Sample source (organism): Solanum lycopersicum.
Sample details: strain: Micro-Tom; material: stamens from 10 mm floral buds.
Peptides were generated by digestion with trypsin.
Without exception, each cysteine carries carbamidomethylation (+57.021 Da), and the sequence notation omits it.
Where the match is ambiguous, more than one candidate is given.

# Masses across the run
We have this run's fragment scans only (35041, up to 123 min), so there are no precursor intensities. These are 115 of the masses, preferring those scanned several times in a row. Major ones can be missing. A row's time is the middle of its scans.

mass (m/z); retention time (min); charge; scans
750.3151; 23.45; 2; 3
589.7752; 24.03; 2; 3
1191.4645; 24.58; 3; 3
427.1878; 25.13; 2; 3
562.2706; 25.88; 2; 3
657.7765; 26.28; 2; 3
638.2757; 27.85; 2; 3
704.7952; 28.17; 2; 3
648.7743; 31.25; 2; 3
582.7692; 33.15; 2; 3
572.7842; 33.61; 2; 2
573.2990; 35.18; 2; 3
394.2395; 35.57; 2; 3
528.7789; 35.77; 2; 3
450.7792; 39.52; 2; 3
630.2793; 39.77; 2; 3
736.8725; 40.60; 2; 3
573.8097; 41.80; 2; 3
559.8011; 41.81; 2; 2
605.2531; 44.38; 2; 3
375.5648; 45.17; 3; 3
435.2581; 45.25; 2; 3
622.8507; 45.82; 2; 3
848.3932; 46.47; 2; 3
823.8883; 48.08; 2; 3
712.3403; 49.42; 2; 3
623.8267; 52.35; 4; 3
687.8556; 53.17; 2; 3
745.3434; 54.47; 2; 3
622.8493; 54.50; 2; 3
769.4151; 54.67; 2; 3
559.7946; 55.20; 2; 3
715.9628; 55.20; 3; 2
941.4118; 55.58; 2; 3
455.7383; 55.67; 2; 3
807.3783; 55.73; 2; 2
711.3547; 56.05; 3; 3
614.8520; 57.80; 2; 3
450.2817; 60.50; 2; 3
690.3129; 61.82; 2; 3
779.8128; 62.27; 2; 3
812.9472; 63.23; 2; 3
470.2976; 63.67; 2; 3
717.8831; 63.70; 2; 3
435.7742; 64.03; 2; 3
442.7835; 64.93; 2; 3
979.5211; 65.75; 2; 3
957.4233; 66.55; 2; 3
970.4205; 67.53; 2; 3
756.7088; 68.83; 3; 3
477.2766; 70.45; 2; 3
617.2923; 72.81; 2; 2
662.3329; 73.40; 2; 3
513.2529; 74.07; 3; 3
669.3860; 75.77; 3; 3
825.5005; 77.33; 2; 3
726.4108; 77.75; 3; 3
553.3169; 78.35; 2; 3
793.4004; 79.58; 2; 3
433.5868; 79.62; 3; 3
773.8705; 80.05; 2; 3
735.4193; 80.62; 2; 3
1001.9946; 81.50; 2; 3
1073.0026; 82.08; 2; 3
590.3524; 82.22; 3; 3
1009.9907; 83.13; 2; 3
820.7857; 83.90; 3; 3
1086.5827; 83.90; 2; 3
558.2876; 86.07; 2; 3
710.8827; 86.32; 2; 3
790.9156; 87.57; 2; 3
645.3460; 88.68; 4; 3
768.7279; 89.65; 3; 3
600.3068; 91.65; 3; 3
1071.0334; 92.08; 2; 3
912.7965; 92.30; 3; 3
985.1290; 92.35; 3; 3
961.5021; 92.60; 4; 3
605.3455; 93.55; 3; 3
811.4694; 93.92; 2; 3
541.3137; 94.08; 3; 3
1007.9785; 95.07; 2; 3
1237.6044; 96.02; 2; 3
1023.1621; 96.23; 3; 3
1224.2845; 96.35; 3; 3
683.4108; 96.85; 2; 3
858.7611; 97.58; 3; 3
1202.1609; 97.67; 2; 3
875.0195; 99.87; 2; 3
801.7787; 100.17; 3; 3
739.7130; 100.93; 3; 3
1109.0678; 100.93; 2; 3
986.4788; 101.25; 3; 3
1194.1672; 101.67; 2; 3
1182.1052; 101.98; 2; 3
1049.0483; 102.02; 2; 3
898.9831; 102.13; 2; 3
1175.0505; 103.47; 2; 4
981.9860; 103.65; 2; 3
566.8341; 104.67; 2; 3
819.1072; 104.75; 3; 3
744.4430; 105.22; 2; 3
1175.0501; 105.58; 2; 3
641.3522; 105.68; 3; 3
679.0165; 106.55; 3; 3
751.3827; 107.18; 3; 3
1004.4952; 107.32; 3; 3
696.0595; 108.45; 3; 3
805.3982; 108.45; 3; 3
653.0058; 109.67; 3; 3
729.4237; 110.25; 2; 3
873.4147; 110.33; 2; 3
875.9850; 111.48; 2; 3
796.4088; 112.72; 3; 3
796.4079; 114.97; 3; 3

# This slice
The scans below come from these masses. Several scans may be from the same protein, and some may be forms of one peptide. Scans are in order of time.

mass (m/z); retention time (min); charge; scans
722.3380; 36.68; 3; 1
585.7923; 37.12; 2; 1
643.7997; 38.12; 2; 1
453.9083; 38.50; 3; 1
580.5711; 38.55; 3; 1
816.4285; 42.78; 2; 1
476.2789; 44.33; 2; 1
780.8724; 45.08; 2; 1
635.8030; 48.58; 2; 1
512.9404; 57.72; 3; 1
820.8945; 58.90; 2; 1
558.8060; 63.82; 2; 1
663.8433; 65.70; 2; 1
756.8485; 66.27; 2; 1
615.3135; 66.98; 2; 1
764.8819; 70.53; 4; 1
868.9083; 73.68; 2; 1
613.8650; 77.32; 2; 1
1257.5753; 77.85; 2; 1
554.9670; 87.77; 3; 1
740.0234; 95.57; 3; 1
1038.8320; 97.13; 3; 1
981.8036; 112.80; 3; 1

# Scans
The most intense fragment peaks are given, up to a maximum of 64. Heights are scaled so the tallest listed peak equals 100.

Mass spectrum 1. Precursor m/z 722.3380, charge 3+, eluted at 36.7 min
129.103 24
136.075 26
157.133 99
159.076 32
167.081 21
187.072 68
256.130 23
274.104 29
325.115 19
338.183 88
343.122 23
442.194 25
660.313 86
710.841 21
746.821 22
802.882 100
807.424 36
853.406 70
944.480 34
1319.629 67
Identified fragments: 807.42 is y8; 944.48 is y9 +H; 1319.63 is y12 +PYD; 660.31 is y12²⁺; 710.84 is y13²⁺ +T; 802.88 is y15²⁺ +PS; 853.41 is y16²⁺ +T; 187.07 is b2 +DA; 274.10 is b3 +S; 343.12 is b4-H2O; 442.19 is b5-H2O; 159.08 is a2; 136.08 is Y immonium
Shortlist:
1. DASSVTPSTPYDHGAGHVNPR, 90%
From: SBT2 protein (SBT2, P93205)

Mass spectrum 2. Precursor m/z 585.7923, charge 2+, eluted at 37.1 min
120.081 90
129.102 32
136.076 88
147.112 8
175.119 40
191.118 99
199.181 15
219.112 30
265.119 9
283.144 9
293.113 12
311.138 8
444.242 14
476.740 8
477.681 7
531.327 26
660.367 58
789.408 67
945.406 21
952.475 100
Identified fragments: 175.12 is y1 +R; 531.33 is y4 +EVK; 660.37 is y5 +E; 789.41 is y6 +E; 952.48 is y7 +Y; 476.74 is y7²⁺; 219.11 is b2 +AF; 191.12 is a2; 265.12 is YE-CO internal; 283.14 is FY-CO internal; 293.11 is YE internal; 311.14 is FY internal; 120.08 is F immonium; 136.08 is Y immonium
Shortlist:
1. AFYEEEVKR, 99%
From: V-type proton ATPase subunit (LOC101264386, A0A3Q7IM60)

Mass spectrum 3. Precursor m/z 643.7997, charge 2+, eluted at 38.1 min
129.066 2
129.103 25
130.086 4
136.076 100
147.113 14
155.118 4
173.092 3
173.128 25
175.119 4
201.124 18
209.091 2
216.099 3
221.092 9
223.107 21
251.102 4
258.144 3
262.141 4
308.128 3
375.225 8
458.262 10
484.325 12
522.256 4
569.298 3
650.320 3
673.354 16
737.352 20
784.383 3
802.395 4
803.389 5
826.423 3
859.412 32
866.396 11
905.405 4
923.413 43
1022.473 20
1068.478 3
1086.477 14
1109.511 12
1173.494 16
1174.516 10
Identified fragments: 147.11 is y1 +K; 262.14 is y2 +D; 375.23 is y3 +L; 522.26 is y4 +M(ox); 650.32 is y5 +Q; 737.35 is y6 +S; 866.40 is y7 +E; 923.41 is y8 +G; 1086.48 is y9 +Y; 201.12 is b2 +LS; 129.10 is y1-H2O; 130.09 is y1-NH3; 458.26 is y4-CH4SO; 673.35 is y6-CH4SO; 802.40 is y7-CH4SO; 859.41 is y8-CH4SO; 905.41 is y8-H2O; 1022.47 is y9-CH4SO; 1068.48 is y9-H2O; 1109.51 is y10-CH4SO; 173.13 is a2; 216.10 is SQ internal; 221.09 is YG internal; 223.11 is SY-CO internal; 251.10 is SY internal; 136.08 is Y immonium
Shortlist:
1. LSYGESQM(ox)LDK, 99%
From: V-type proton ATPase subunit (LOC101264386, A0A3Q7IM60)

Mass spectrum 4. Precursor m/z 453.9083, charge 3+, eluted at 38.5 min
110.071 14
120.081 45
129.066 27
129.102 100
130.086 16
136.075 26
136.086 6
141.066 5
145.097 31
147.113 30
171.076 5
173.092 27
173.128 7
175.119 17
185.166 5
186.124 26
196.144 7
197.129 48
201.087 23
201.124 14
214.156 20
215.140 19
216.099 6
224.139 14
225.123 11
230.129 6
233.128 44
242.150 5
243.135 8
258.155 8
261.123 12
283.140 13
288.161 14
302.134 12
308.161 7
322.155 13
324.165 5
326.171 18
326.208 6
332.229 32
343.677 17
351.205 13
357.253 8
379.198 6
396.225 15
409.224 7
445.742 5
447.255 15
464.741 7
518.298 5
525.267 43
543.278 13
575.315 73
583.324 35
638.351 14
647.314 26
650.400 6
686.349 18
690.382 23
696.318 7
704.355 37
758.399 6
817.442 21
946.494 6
Identified fragments: 147.11 is y1 +K; 332.23 is y3 +GK; 447.26 is y4 +D; 518.30 is y5 +A; 575.32 is y6 +G; 288.16 is y6²⁺; 704.36 is y7 +E; 817.44 is y8 +L; 409.22 is y8²⁺; 242.15 is b2 +QL; 543.28 is b5 +TAE; 129.10 is y1-H2O; 130.09 is y1-NH3; 686.35 is y7-H2O; 343.68 is y7-H2O²⁺; 464.74 is y9-H2O²⁺; 224.14 is b2-H2O; 225.12 is b2-NH3; 326.17 is b3-NH3; 396.23 is b4-H2O; 525.27 is b5-H2O; 638.35 is b6-H2O; 214.16 is a2; 302.13 is TAE internal
Shortlist:
1. QLTAELEGADGKK, 99%
From: Carbonic anhydrase (ca1, Q5NE21)

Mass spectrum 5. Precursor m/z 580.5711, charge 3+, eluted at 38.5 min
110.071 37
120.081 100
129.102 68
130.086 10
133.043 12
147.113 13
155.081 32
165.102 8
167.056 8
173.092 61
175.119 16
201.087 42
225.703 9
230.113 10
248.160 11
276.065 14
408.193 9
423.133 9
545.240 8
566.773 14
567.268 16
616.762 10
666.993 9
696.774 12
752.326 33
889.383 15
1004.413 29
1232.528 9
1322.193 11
Identified fragments: 147.11 is y1 +K; 248.16 is y2 +T; 408.19 is y3 +C; 752.33 is y6 +SEQ; 889.38 is y7 +H; 1004.41 is y8 +D; 1232.53 is y10 +DL; 616.76 is y10²⁺; 696.77 is y11²⁺ +C; 201.09 is b2 +AE; 129.10 is y1-H2O; 130.09 is y1-NH3; 173.09 is a2; 276.07 is CD internal; 423.13 is FCD internal; 110.07 is H immonium; 120.08 is F immonium; 133.04 is C(cam) immonium
Shortlist:
1. AEFCDLDHSEQCTK, 99%
From: Carbonic anhydrase (ca1, Q5NE21)

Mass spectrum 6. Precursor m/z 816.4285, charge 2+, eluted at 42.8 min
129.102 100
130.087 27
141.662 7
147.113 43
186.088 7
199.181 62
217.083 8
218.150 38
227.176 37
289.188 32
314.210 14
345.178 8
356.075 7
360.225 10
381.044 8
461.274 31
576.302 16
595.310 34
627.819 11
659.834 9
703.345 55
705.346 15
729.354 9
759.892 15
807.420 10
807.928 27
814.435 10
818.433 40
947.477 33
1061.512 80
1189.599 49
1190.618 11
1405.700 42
Identified fragments: 147.11 is y1 +K; 218.15 is y2 +A; 289.19 is y3 +A; 360.23 is y4 +A; 461.27 is y5 +T; 576.30 is y6 +D; 705.35 is y7 +E; 818.43 is y8 +L; 947.48 is y9 +E; 1061.51 is y10 +N; 1189.60 is y11 +K; 595.31 is y11²⁺; 659.83 is y12²⁺ +E; 1405.70 is y13 +S; 703.35 is y13²⁺; 759.89 is y14²⁺ +L; 227.18 is b2 +LL; 314.21 is b3 +S; 814.44 is b7; 129.10 is y1-H2O; 130.09 is y1-NH3; 627.82 is b11-H2O²⁺; 199.18 is a2; 807.42 is precursor-H2O²⁺; 807.93 is precursor-NH3²⁺; 217.08 is SE internal; 345.18 is SEK internal
Shortlist:
1. LLSEKNELEDTAAAK, 99%
From: Carbonic anhydrase (ca1, Q5NE21)

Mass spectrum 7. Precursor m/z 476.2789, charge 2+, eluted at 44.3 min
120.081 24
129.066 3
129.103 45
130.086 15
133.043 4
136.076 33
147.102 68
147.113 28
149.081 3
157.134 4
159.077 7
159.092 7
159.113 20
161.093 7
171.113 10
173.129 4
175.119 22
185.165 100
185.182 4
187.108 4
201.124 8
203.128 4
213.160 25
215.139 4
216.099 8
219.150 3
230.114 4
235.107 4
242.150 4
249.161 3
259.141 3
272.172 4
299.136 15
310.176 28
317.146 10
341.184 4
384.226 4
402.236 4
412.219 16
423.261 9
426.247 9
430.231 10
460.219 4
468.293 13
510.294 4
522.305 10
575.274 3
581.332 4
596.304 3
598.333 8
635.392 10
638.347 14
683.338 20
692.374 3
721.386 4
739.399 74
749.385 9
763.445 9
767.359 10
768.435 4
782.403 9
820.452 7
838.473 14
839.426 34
Identified fragments: 147.11 is y1 +K; 310.18 is y2 +Y; 423.26 is y3 +L; 510.29 is y4 +S; 581.33 is y5 +A; 638.35 is y6 +G; 739.40 is y7 +T; 838.47 is y8 +V; 213.16 is b2 +IV; 129.10 is y1-H2O; 130.09 is y1-NH3; 721.39 is y7-H2O; 820.45 is y8-H2O; 185.17 is a2; 129.07 is GA internal; 159.08 is TG internal; 173.13 is VT-CO internal; 201.12 is VT internal; 216.10 is GAS internal; 230.11 is TGA internal; 317.15 is TGAS internal; 136.08 is Y immonium
Shortlist:
1. IVTGASLYK, 99%
From: SBT2 protein (SBT2, P93205)

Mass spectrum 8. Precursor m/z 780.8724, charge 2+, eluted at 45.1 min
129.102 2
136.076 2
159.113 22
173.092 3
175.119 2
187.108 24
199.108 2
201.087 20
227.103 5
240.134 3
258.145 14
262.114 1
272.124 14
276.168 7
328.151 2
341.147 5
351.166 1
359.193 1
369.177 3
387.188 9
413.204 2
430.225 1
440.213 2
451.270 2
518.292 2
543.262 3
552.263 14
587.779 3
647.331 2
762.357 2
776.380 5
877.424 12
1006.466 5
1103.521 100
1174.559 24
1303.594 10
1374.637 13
Identified fragments: 175.12 is y1 +R; 276.17 is y2 +T; 518.29 is y4 +LE; 647.33 is y5 +E; 776.38 is y6 +E; 877.42 is y7 +T; 1006.47 is y8 +E; 1103.52 is y9 +P; 552.26 is y9²⁺; 1174.56 is y10 +A; 587.78 is y10²⁺; 1303.59 is y11 +E; 1374.64 is y12 +A; 187.11 is b2 +SV; 258.15 is b3 +A; 387.19 is b4 +E; 543.26 is y9-H2O²⁺; 240.13 is b3-H2O; 369.18 is b4-H2O; 440.21 is b5-H2O; 159.11 is a2; 359.19 is a4; 173.09 is AE-CO internal; 199.11 is PE-CO internal; 201.09 is AE internal; 227.10 is PE internal; 272.12 is AEA internal; 328.15 is PET internal
Shortlist:
1. SVAEAPETEELETR, 99%
From: Small ribosomal subunit protein uS9c (A0A3Q7H2J3)

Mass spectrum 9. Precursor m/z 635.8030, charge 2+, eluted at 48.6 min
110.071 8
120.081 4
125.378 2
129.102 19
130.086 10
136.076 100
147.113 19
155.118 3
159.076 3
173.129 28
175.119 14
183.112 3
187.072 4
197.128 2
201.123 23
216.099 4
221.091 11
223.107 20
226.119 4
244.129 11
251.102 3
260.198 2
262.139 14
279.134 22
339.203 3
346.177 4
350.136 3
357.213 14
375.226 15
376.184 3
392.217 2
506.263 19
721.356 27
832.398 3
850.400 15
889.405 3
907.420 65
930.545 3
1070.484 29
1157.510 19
Compared with scan 3, the neutral mass is about 15.99 Da lighter. Recurring here: that scan's b2, y1, y2 and y3. Moved by the same mass: scan 3's y4 to 506.26, y6 to 721.36, y7 to 850.40, y8 to 907.42, y9 to 1070.48.
Identified fragments: 147.11 is y1 +K; 262.14 is y2 +D; 375.23 is y3 +L; 506.26 is y4 +M; 721.36 is y6 +SQ; 850.40 is y7 +E; 907.42 is y8 +G; 1070.48 is y9 +Y; 1157.51 is y10 +S; 201.12 is b2 +LS; 129.10 is y1-H2O; 130.09 is y1-NH3; 244.13 is y2-H2O; 357.21 is y3-H2O; 832.40 is y7-H2O; 889.41 is y8-H2O; 183.11 is b2-H2O; 346.18 is b3-H2O; 173.13 is a2; 159.08 is GE-CO internal; 187.07 is GE internal; 216.10 is SQ internal; 221.09 is YG internal; 223.11 is SY-CO internal; 251.10 is SY internal; 350.14 is YGE internal; 136.08 is Y immonium
Shortlist:
1. LSYGESQMLDK, 99%
From: V-type proton ATPase subunit (LOC101264386, A0A3Q7IM60)

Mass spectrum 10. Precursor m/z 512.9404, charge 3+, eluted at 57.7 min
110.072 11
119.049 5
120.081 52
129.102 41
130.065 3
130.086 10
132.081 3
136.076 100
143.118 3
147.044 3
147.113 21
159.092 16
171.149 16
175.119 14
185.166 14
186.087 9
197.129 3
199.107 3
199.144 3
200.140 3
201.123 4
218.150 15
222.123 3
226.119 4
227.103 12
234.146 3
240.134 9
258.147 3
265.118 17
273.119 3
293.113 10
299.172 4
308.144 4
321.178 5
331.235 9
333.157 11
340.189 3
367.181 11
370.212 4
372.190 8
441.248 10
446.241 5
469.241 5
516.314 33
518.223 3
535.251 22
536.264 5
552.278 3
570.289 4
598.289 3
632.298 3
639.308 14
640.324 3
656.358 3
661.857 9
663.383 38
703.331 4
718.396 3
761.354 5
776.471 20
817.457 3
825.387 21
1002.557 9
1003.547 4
Identified fragments: 147.11 is y1 +K; 218.15 is y2 +A; 331.24 is y3 +L; 516.31 is y5 +GQ; 663.38 is y6 +F; 776.47 is y7 +L; 1002.56 is y9 +PE; 293.11 is b2 +YE; 535.25 is b4 +KN; 632.30 is b5 +P; 761.35 is b6 +E; 129.10 is y1-H2O; 130.09 is y1-NH3; 200.14 is y2-H2O; 201.12 is y2-NH3; 518.22 is b4-NH3; 308.14 is b5-NH3²⁺; 265.12 is a2; 186.09 is GQ internal; 199.11 is PE-CO internal; 227.10 is PE internal; 240.13 is EK-H2O internal; 258.15 is EK internal; 299.17 is GQL internal; 333.16 is FGQ internal; 340.19 is PEL internal; 370.21 is GQLA internal; 372.19 is EKN internal; 446.24 is LFGQ internal; 469.24 is EKNP internal; 120.08 is F immonium; 136.08 is Y immonium
Shortlist:
1. YEKNPELFGQLAK, 99%
From: Carbonic anhydrase (ca1, Q5NE21)

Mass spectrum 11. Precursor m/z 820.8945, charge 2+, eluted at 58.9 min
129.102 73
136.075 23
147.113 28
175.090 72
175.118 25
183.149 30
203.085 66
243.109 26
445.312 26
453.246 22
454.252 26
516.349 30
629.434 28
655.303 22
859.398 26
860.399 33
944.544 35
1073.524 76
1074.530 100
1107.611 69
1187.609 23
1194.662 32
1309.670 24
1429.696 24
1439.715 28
Identified fragments: 147.11 is y1 +K; 445.31 is y4 +GLK; 516.35 is y5 +A; 629.43 is y6 +I; 944.54 is y9 +EDA; 1107.61 is y10 +Y; 1309.67 is y12 +DS; 203.09 is b2 +MA; 129.10 is y1-H2O; 175.09 is a2; 136.08 is Y immonium
Shortlist:
1. MAEDSYEDAIAGLKK, 99%
From: Carbonic anhydrase (ca1, Q5NE21)

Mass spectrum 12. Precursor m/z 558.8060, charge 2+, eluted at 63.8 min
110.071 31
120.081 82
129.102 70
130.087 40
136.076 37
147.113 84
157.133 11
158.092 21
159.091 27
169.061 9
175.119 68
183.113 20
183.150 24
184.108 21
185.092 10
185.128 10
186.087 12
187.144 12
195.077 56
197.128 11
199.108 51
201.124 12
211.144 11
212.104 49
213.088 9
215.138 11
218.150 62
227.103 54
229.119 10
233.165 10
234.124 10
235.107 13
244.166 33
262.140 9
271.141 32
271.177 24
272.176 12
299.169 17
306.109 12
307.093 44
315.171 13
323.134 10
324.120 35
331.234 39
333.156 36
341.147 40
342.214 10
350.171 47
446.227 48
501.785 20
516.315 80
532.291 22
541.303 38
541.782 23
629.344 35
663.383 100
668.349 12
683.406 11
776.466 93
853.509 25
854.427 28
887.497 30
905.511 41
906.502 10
Against scan 10, the neutral mass is about 420.20 Da lighter. The peaks in common include scan 10's y1, y2, y3, y5, y6 and y7. Moved by the same mass: scan 10's b6 to 341.15 (b3 here).
Identified fragments: 147.11 is y1 +K; 218.15 is y2 +A; 331.23 is y3 +L; 516.32 is y5 +GQ; 663.38 is y6 +F; 776.47 is y7 +L; 905.51 is y8 +E; 501.79 is y9²⁺ +P; 212.10 is b2 +NP; 341.15 is b3 +E; 129.10 is y1-H2O; 130.09 is y1-NH3; 201.12 is y2-NH3; 887.50 is y8-H2O; 195.08 is b2-NH3; 323.13 is b3-H2O; 324.12 is b3-NH3; 184.11 is a2; 157.13 is LA-CO internal; 158.09 is GQ-CO internal; 185.13 is LA internal; 186.09 is GQ internal; 199.11 is PE-CO internal; 227.10 is PE internal; 299.17 is GQL internal; 333.16 is FGQ internal; 120.08 is F immonium
Shortlist:
1. NPELFGQLAK, 99%
From: Carbonic anhydrase (ca1, Q5NE21)

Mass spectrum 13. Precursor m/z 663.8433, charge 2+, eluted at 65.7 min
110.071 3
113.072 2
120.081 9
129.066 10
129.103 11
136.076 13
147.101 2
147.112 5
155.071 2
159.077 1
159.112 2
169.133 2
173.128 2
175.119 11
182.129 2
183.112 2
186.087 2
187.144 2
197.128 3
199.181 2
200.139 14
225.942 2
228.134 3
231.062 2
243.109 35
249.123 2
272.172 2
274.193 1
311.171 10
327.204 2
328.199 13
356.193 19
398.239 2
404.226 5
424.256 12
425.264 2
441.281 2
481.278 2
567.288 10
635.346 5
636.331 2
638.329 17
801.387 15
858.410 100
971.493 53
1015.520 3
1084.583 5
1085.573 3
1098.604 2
Identified fragments: 175.12 is y1 +R; 404.23 is y4 +GTA; 567.29 is y5 +Y; 638.33 is y6 +A; 801.39 is y7 +Y; 858.41 is y8 +G; 971.49 is y9 +L; 1084.58 is y10 +L; 129.07 is b2 +GA; 243.11 is b3 +N; 356.19 is b4 +L; 328.20 is a4; 159.08 is GT internal; 186.09 is AN internal; 200.14 is NL-CO internal; 228.13 is NL internal; 398.24 is NLLG internal; 136.08 is Y immonium
Shortlist:
1. GANLLGYAYGTAR, 99%
From: SBT2 protein (SBT2, P93205)

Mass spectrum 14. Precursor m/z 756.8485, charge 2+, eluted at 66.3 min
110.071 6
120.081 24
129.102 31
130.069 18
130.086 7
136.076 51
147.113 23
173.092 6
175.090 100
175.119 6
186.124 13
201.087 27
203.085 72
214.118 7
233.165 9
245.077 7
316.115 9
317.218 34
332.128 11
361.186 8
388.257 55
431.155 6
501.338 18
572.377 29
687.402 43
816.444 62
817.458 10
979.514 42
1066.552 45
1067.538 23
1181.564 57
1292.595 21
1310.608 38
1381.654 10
Relative to scan 11, the neutral mass is about 128.09 Da lighter. The peaks in common include that scan's b2 and y1. Moved by the same mass: scan 11's y4 to 317.22 (y3 here), y5 to 388.26 (y4 here), y6 to 501.34 (y5 here), y9 to 816.44 (y8 here), y10 to 979.51 (y9 here).
Identified fragments: 147.11 is y1 +K; 317.22 is y3 +GL; 388.26 is y4 +A; 501.34 is y5 +I; 572.38 is y6 +A; 687.40 is y7 +D; 816.44 is y8 +E; 979.51 is y9 +Y; 1066.55 is y10 +S; 1181.56 is y11 +D; 1310.61 is y12 +E; 1381.65 is y13 +A; 203.09 is b2 +MA; 332.13 is b3 +E; 129.10 is y1-H2O; 130.09 is y1-NH3; 1292.60 is y12-H2O; 175.09 is a2; 173.09 is AE-CO internal; 201.09 is AE internal; 245.08 is ED internal; 316.12 is AED internal; 136.08 is Y immonium
Shortlist:
1. MAEDSYEDAIAGLK, 99%
From: Carbonic anhydrase (ca1, Q5NE21)

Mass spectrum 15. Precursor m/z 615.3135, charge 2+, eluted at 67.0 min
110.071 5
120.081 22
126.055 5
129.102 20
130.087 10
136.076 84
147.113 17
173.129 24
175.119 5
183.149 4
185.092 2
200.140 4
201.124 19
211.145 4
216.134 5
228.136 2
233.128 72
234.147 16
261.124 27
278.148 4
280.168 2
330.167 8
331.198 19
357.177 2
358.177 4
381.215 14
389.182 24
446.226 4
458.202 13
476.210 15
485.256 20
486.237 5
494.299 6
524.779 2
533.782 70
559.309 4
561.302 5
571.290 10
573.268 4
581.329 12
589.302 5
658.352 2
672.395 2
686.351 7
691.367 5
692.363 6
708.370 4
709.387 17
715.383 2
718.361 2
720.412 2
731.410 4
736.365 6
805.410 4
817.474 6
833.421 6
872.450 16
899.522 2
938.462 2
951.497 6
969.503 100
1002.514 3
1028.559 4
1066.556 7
Identified fragments: 147.11 is y1 +K; 234.15 is y2 +S; 381.22 is y3 +F; 494.30 is y4 +I; 581.33 is y5 +S; 709.39 is y6 +Q; 872.45 is y7 +Y; 969.50 is y8 +P; 485.26 is y8²⁺; 1066.56 is y9 +P; 533.78 is y9²⁺; 261.12 is b2 +YP; 358.18 is b3 +P; 129.10 is y1-H2O; 130.09 is y1-NH3; 216.13 is y2-H2O; 692.36 is y6-NH3; 951.50 is y8-H2O; 524.78 is y9-H2O²⁺; 233.13 is a2; 173.13 is SI-CO internal; 201.12 is SI internal; 389.18 is PYQ internal; 486.24 is PPYQ internal; 573.27 is PPYQS internal; 589.30 is PYQSI internal; 686.35 is PPYQSI internal; 736.37 is PYQSIF internal; 120.08 is F immonium; 136.08 is Y immonium
Shortlist:
1. YPPYQSIFSK, 99%
From: V-type proton ATPase subunit (LOC101264386, A0A3Q7IM60)

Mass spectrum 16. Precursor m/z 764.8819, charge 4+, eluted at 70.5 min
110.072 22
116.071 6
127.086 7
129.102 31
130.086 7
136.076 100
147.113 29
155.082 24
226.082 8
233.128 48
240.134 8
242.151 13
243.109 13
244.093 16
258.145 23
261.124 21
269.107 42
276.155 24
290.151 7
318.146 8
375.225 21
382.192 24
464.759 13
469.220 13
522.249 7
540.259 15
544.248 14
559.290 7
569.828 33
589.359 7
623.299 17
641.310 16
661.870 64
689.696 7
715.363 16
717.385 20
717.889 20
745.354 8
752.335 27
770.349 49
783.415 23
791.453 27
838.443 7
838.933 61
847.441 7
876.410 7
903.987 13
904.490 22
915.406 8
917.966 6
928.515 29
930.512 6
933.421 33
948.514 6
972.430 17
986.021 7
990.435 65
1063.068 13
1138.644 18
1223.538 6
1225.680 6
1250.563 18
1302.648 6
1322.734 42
Identified fragments: 147.11 is y1 +K; 276.16 is y2 +E; 375.23 is y3 +V; 589.36 is y5 +TI; 791.45 is y7 +TT; 928.52 is y8 +H; 464.76 is y8²⁺; 1138.64 is y10 +PL; 569.83 is y10²⁺; 1225.68 is y11 +S; 1322.73 is y12 +P; 661.87 is y12²⁺; 783.42 is y14²⁺ +NE; 847.44 is y15²⁺ +Q; 903.99 is y16²⁺ +L; 689.70 is y18³⁺ +PY; 269.11 is b2 +MH; 382.19 is b3 +L; 469.22 is b4 +S; 540.26 is b5 +A; 641.31 is b6 +T; 770.35 is b7 +E; 933.42 is b8 +Y; 990.44 is b9 +G; 544.25 is b10²⁺ +P; 1250.56 is b11 +Y; 129.10 is y1-H2O; 130.09 is y1-NH3; 258.15 is y2-H2O; 717.39 is y13-H2O²⁺; 717.89 is y13-NH3²⁺; 838.44 is y15-H2O²⁺; 838.93 is y15-NH3²⁺; 522.25 is b5-H2O; 623.30 is b6-H2O; 752.34 is b7-H2O; 915.41 is b8-H2O; 972.43 is b9-H2O; 127.09 is GP-CO internal; 155.08 is GP internal; 226.08 is NE-H2O internal; 233.13 is PY-CO internal; 242.15 is LQ internal; 243.11 is QN internal; 244.09 is NE internal; 261.12 is PY internal; 318.15 is YGP internal; 745.35 is PYLQNE internal; 110.07 is H immonium; 136.08 is Y immonium; 904.49 is y16²⁺+i
Shortlist:
1. MHLSATEYGPYLQNEPSPLHTTTIVEK, 98%
From: V-type proton ATPase subunit (LOC101264386, A0A3Q7IM60)

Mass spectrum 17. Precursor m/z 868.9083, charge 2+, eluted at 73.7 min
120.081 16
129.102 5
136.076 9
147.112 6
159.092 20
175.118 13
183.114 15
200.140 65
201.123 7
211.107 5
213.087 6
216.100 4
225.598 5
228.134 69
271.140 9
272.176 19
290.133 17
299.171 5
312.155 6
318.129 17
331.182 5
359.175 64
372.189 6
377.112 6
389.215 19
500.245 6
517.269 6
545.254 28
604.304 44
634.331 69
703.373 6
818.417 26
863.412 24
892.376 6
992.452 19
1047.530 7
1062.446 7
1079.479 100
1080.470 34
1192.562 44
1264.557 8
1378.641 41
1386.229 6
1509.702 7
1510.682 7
Identified fragments: 147.11 is y1 +K; 389.22 is y3 +NQ; 517.27 is y4 +Q; 604.30 is y5 +S; 703.37 is y6 +V; 863.41 is y7 +C; 992.45 is y8 +E; 1079.48 is y9 +S; 1192.56 is y10 +I; 1378.64 is y11 +W; 228.13 is b2 +NL; 359.18 is b3 +M; 545.25 is b4 +W; 129.10 is y1-H2O; 372.19 is y3-NH3; 500.25 is y4-NH3; 1062.45 is y9-NH3; 211.11 is b2-NH3; 200.14 is a2; 331.18 is a3; 183.11 is IS-H2O internal; 201.12 is IS internal; 216.10 is SQ internal; 290.13 is MW-CO internal; 318.13 is MW internal; 377.11 is SEC internal; 159.09 is W immonium
Shortlist:
1. NLMWISECVSQNQK, 99%
From: V-type proton ATPase subunit (LOC101264386, A0A3Q7IM60)

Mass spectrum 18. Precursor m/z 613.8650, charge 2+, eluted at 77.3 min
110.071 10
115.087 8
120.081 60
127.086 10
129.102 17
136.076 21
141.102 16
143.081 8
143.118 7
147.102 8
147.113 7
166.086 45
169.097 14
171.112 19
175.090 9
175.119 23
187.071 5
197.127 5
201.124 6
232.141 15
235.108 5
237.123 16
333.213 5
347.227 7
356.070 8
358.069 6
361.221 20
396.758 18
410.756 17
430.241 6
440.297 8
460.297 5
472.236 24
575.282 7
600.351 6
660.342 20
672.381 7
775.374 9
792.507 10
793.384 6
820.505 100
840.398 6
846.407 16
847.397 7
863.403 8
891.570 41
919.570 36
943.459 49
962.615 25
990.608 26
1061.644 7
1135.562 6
Identified fragments: 166.09 is y1 +F; 237.12 is y2 +A; 171.11 is b2 +LG; 440.30 is b4 +IR; 361.22 is b7²⁺ +PSP; 820.51 is b8 +V; 410.76 is b8²⁺; 919.57 is b9 +V; 990.61 is b10 +A; 1061.64 is b11 +A; 143.12 is a2; 792.51 is a8; 962.62 is a10; 115.09 is AA-CO internal; 143.08 is AA internal; 197.13 is PV internal; 120.08 is F immonium
Shortlist:
1. LGIRPSPVVAAF, 99%
From: SBT2 protein (SBT2, P93205)

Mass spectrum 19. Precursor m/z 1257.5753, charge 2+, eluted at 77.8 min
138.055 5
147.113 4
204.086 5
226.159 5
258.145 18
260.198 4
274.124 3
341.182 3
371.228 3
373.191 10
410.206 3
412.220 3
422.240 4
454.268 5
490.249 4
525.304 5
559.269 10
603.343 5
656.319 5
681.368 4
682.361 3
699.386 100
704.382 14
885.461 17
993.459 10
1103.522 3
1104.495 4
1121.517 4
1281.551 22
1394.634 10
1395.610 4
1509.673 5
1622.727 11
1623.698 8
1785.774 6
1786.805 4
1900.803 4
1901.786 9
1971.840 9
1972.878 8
Identified fragments: 147.11 is y1 +K; 260.20 is y2 +I; 490.25 is y4 +DD; 603.34 is y5 +L; 704.38 is y6 +T; 993.46 is y8 +CE; 1121.52 is y9 +Q; 1281.55 is y10 +C; 1394.63 is y11 +L; 1622.73 is y13 +NN; 1785.77 is y14 +Y; 1900.80 is y15 +D; 1971.84 is y16 +A; 258.15 is b3 +SGL; 371.23 is b4 +L; 1104.50 is y9-NH3; 454.27 is b5-H2O; 525.30 is b6-H2O; 274.12 is LC internal
Shortlist:
1. SGLLTAADYNNLCQCETLDDIK, 99%
From: V-type proton ATPase subunit (LOC101264386, A0A3Q7IM60)

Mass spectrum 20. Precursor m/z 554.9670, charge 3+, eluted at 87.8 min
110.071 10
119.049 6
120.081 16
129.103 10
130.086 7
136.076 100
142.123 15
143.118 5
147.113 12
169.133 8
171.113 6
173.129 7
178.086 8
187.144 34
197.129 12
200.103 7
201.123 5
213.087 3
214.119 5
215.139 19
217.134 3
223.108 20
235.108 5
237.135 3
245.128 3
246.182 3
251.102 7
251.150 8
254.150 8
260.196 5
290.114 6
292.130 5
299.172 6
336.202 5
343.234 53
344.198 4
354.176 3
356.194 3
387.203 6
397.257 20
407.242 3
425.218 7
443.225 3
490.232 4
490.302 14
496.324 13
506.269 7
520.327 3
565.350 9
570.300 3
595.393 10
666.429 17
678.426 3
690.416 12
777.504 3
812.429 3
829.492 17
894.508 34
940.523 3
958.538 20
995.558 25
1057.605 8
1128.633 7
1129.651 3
Identified fragments: 147.11 is y1 +K; 260.20 is y2 +L; 397.26 is y3 +H; 496.32 is y4 +V; 595.39 is y5 +V; 666.43 is y6 +A; 829.49 is y7 +Y; 958.54 is y8 +E; 1057.61 is y9 +V; 1128.63 is y10 +A; 251.10 is b2 +YS; 129.10 is y1-H2O; 130.09 is y1-NH3; 940.52 is y8-H2O; 290.11 is b3-H2O; 223.11 is a2; 143.12 is AV-CO internal; 171.11 is AV internal; 200.10 is GAA internal; 214.12 is GVG internal; 235.11 is YA internal; 237.14 is VH internal; 251.15 is HL internal; 299.17 is VGAA internal; 336.20 is VVH internal; 407.24 is AVVH internal; 110.07 is H immonium; 136.08 is Y immonium
Shortlist:
1. YSGVGAAVEYAVVHLK, 99%
From: Carbonic anhydrase (ca1, Q5NE21)

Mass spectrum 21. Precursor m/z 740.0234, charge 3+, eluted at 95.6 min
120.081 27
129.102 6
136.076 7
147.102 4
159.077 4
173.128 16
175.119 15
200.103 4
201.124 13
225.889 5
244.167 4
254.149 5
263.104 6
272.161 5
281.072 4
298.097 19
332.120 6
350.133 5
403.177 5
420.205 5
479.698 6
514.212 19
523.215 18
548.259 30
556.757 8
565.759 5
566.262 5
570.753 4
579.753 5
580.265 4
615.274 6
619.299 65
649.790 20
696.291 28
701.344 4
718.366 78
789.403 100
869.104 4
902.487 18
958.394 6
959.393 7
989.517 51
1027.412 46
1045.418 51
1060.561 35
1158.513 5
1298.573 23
Identified fragments: 175.12 is y1 +R; 420.21 is y3 +NM; 548.26 is y4 +Q; 619.30 is y5 +A; 718.37 is y6 +V; 789.40 is y7 +A; 902.49 is y8 +L; 989.52 is y9 +S; 1060.56 is y10 +A; 298.10 is b2 +CH; 696.29 is b6; 958.39 is b8 +FD; 479.70 is b8²⁺; 1045.42 is b9 +S; 523.22 is b9²⁺; 1158.51 is b10 +I; 579.75 is b10²⁺; 615.27 is b11²⁺ +A; 403.18 is y3-NH3; 701.34 is y6-NH3; 1027.41 is b9-H2O; 514.21 is b9-H2O²⁺; 570.75 is b10-H2O²⁺; 1298.57 is b12-H2O; 649.79 is b12-H2O²⁺; 159.08 is AS internal; 173.13 is SI-CO internal; 200.10 is AQ internal; 201.12 is SI internal; 254.15 is SIA-H2O internal; 263.10 is FD internal; 272.16 is SIA internal; 350.13 is FDS internal; 120.08 is F immonium; 959.39 is b8+i
Shortlist:
1. CHPLGMFDSIASLAVAQNMR, 99%
From: V-type proton ATPase subunit (LOC101264386, A0A3Q7IM60)

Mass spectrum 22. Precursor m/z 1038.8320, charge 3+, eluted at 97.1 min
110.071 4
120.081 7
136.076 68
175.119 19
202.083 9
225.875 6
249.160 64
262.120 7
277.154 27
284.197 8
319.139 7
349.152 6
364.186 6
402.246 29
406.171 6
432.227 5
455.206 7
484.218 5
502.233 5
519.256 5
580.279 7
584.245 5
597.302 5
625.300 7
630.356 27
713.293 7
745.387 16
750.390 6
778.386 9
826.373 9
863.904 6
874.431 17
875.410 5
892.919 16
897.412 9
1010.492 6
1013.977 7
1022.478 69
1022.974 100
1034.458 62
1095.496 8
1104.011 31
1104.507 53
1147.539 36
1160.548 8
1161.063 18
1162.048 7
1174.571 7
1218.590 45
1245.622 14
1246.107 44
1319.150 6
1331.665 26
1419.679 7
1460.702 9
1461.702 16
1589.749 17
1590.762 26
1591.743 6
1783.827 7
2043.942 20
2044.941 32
Identified fragments: 175.12 is y1 +R; 402.25 is y3 +QV; 630.36 is y5 +ID; 745.39 is y6 +D; 874.43 is y7 +E; 1034.46 is y8 +C; 1147.54 is y9 +I; 1218.59 is y10 +A; 1460.70 is y12 +EL; 1589.75 is y13 +E; 863.90 is y14²⁺ +H; 2043.94 is y17 +PYG; 1022.48 is y17²⁺; 1104.01 is y18²⁺ +Y; 1160.55 is y19²⁺ +L; 1245.62 is y21²⁺ +GL; 1319.15 is y22²⁺ +F; 1419.68 is y24²⁺ +SN; 277.15 is b2 +LY; 364.19 is b3 +S; 625.30 is b5 +NF; 1331.67 is b11; 1783.83 is b15; 1013.98 is y17-NH3²⁺; 1095.50 is y18-NH3²⁺; 778.39 is b7-NH3; 1461.70 is b25-H2O²⁺; 249.16 is a2; 597.30 is a5; 202.08 is SN internal; 262.12 is NF internal; 284.20 is GLL internal; 319.14 is NFG internal; 349.15 is SNF internal; 406.17 is SNFG internal; 432.23 is NFGL internal; 455.21 is PYGH internal; 584.25 is PYGHE internal; 713.29 is PYGHEE internal; 110.07 is H immonium; 120.08 is F immonium; 136.08 is Y immonium; 1022.97 is y17²⁺+i; 1104.51 is y18²⁺+i; 1590.76 is y13+i; 2044.94 is y17+i
Shortlist:
1. LYSNFGLLYPYGHEELAICEDIDQVR, 99%
From: V-type proton ATPase subunit (LOC101264386, A0A3Q7IM60)

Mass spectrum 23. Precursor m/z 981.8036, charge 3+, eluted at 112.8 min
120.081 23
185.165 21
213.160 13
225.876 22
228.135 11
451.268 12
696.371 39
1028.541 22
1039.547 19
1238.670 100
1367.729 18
Identified fragments: 451.27 is y3 +YIR; 1028.54 is y8; 1238.67 is y10 +PL; 1367.73 is y11 +E; 213.16 is b2 +LV; 185.17 is a2; 120.08 is F immonium
Shortlist:
1. LVDEFN(deam)HM(ox)LCQATEPLSTFLEYIR, 35%
2. LVDEFNHM(ox)LCQATEPLSTFLEYIR as its M+1 isotope, 15%
3. LVDEFNHM(ox)LCQ(deam)ATEPLSTFLEYIR, 10%
From: V-type proton ATPase subunit (LOC101264386, A0A3Q7IM60), if the peptide is right

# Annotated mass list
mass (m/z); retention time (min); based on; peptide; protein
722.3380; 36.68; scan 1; DASSVTPSTPYDHGAGHVNPR; SBT2
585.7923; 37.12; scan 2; AFYEEEVKR; V-type proton ATPase subunit (A0A3Q7IM60)
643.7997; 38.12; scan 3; LSYGESQM(ox)LDK; V-type proton ATPase subunit (A0A3Q7IM60)
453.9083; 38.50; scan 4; QLTAELEGADGKK; ca1
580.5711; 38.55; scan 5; AEFCDLDHSEQCTK; ca1
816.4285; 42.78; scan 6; LLSEKNELEDTAAAK; ca1
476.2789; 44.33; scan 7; IVTGASLYK; SBT2
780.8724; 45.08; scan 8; SVAEAPETEELETR; Small ribosomal subunit protein uS9c (A0A3Q7H2J3)
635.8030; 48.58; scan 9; LSYGESQMLDK; V-type proton ATPase subunit (A0A3Q7IM60)
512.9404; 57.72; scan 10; YEKNPELFGQLAK; ca1
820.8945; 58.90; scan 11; MAEDSYEDAIAGLKK; ca1
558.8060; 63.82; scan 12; NPELFGQLAK; ca1
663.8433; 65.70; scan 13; GANLLGYAYGTAR; SBT2
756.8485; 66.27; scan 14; MAEDSYEDAIAGLK; ca1
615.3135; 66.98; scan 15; YPPYQSIFSK; V-type proton ATPase subunit (A0A3Q7IM60)
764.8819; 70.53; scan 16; MHLSATEYGPYLQNEPSPLHTTTIVEK; V-type proton ATPase subunit (A0A3Q7IM60)
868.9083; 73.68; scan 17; NLMWISECVSQNQK; V-type proton ATPase subunit (A0A3Q7IM60)
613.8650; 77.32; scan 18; LGIRPSPVVAAF; SBT2
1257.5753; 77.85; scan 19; SGLLTAADYNNLCQCETLDDIK; V-type proton ATPase subunit (A0A3Q7IM60)
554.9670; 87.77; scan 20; YSGVGAAVEYAVVHLK; ca1
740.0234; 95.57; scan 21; CHPLGMFDSIASLAVAQNMR; V-type proton ATPase subunit (A0A3Q7IM60)
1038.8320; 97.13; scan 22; LYSNFGLLYPYGHEELAICEDIDQVR; V-type proton ATPase subunit (A0A3Q7IM60)
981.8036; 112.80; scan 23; LVDEFN(deam)HM(ox)LCQATEPLSTFLEYIR (only a guess); V-type proton ATPase subunit (A0A3Q7IM60), if the peptide is right

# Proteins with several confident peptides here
- Scans 1, 7, 13 and 18: 4 peptides of SBT2 protein (SBT2, P93205). These scans cover residues 239-251, 364-372, 492-503 and 601-621 of its 775 residues.
- Scans 2, 3, 9, 15, 16, 17, 19, 21 and 22: 8 peptides of V-type proton ATPase subunit (LOC101264386, A0A3Q7IM60). These scans cover residues 25-73, 129-148, 240-265, 271-300 and 327-340 of its 351 residues. Scan 23 may belong here too.
- Scans 4, 5, 6, 10, 11, 12, 14 and 20: 8 peptides of Carbonic anhydrase (ca1, Q5NE21). These scans cover residues 13-42, 45-57, 76-88, 135-150 and 198-211 of its 268 residues.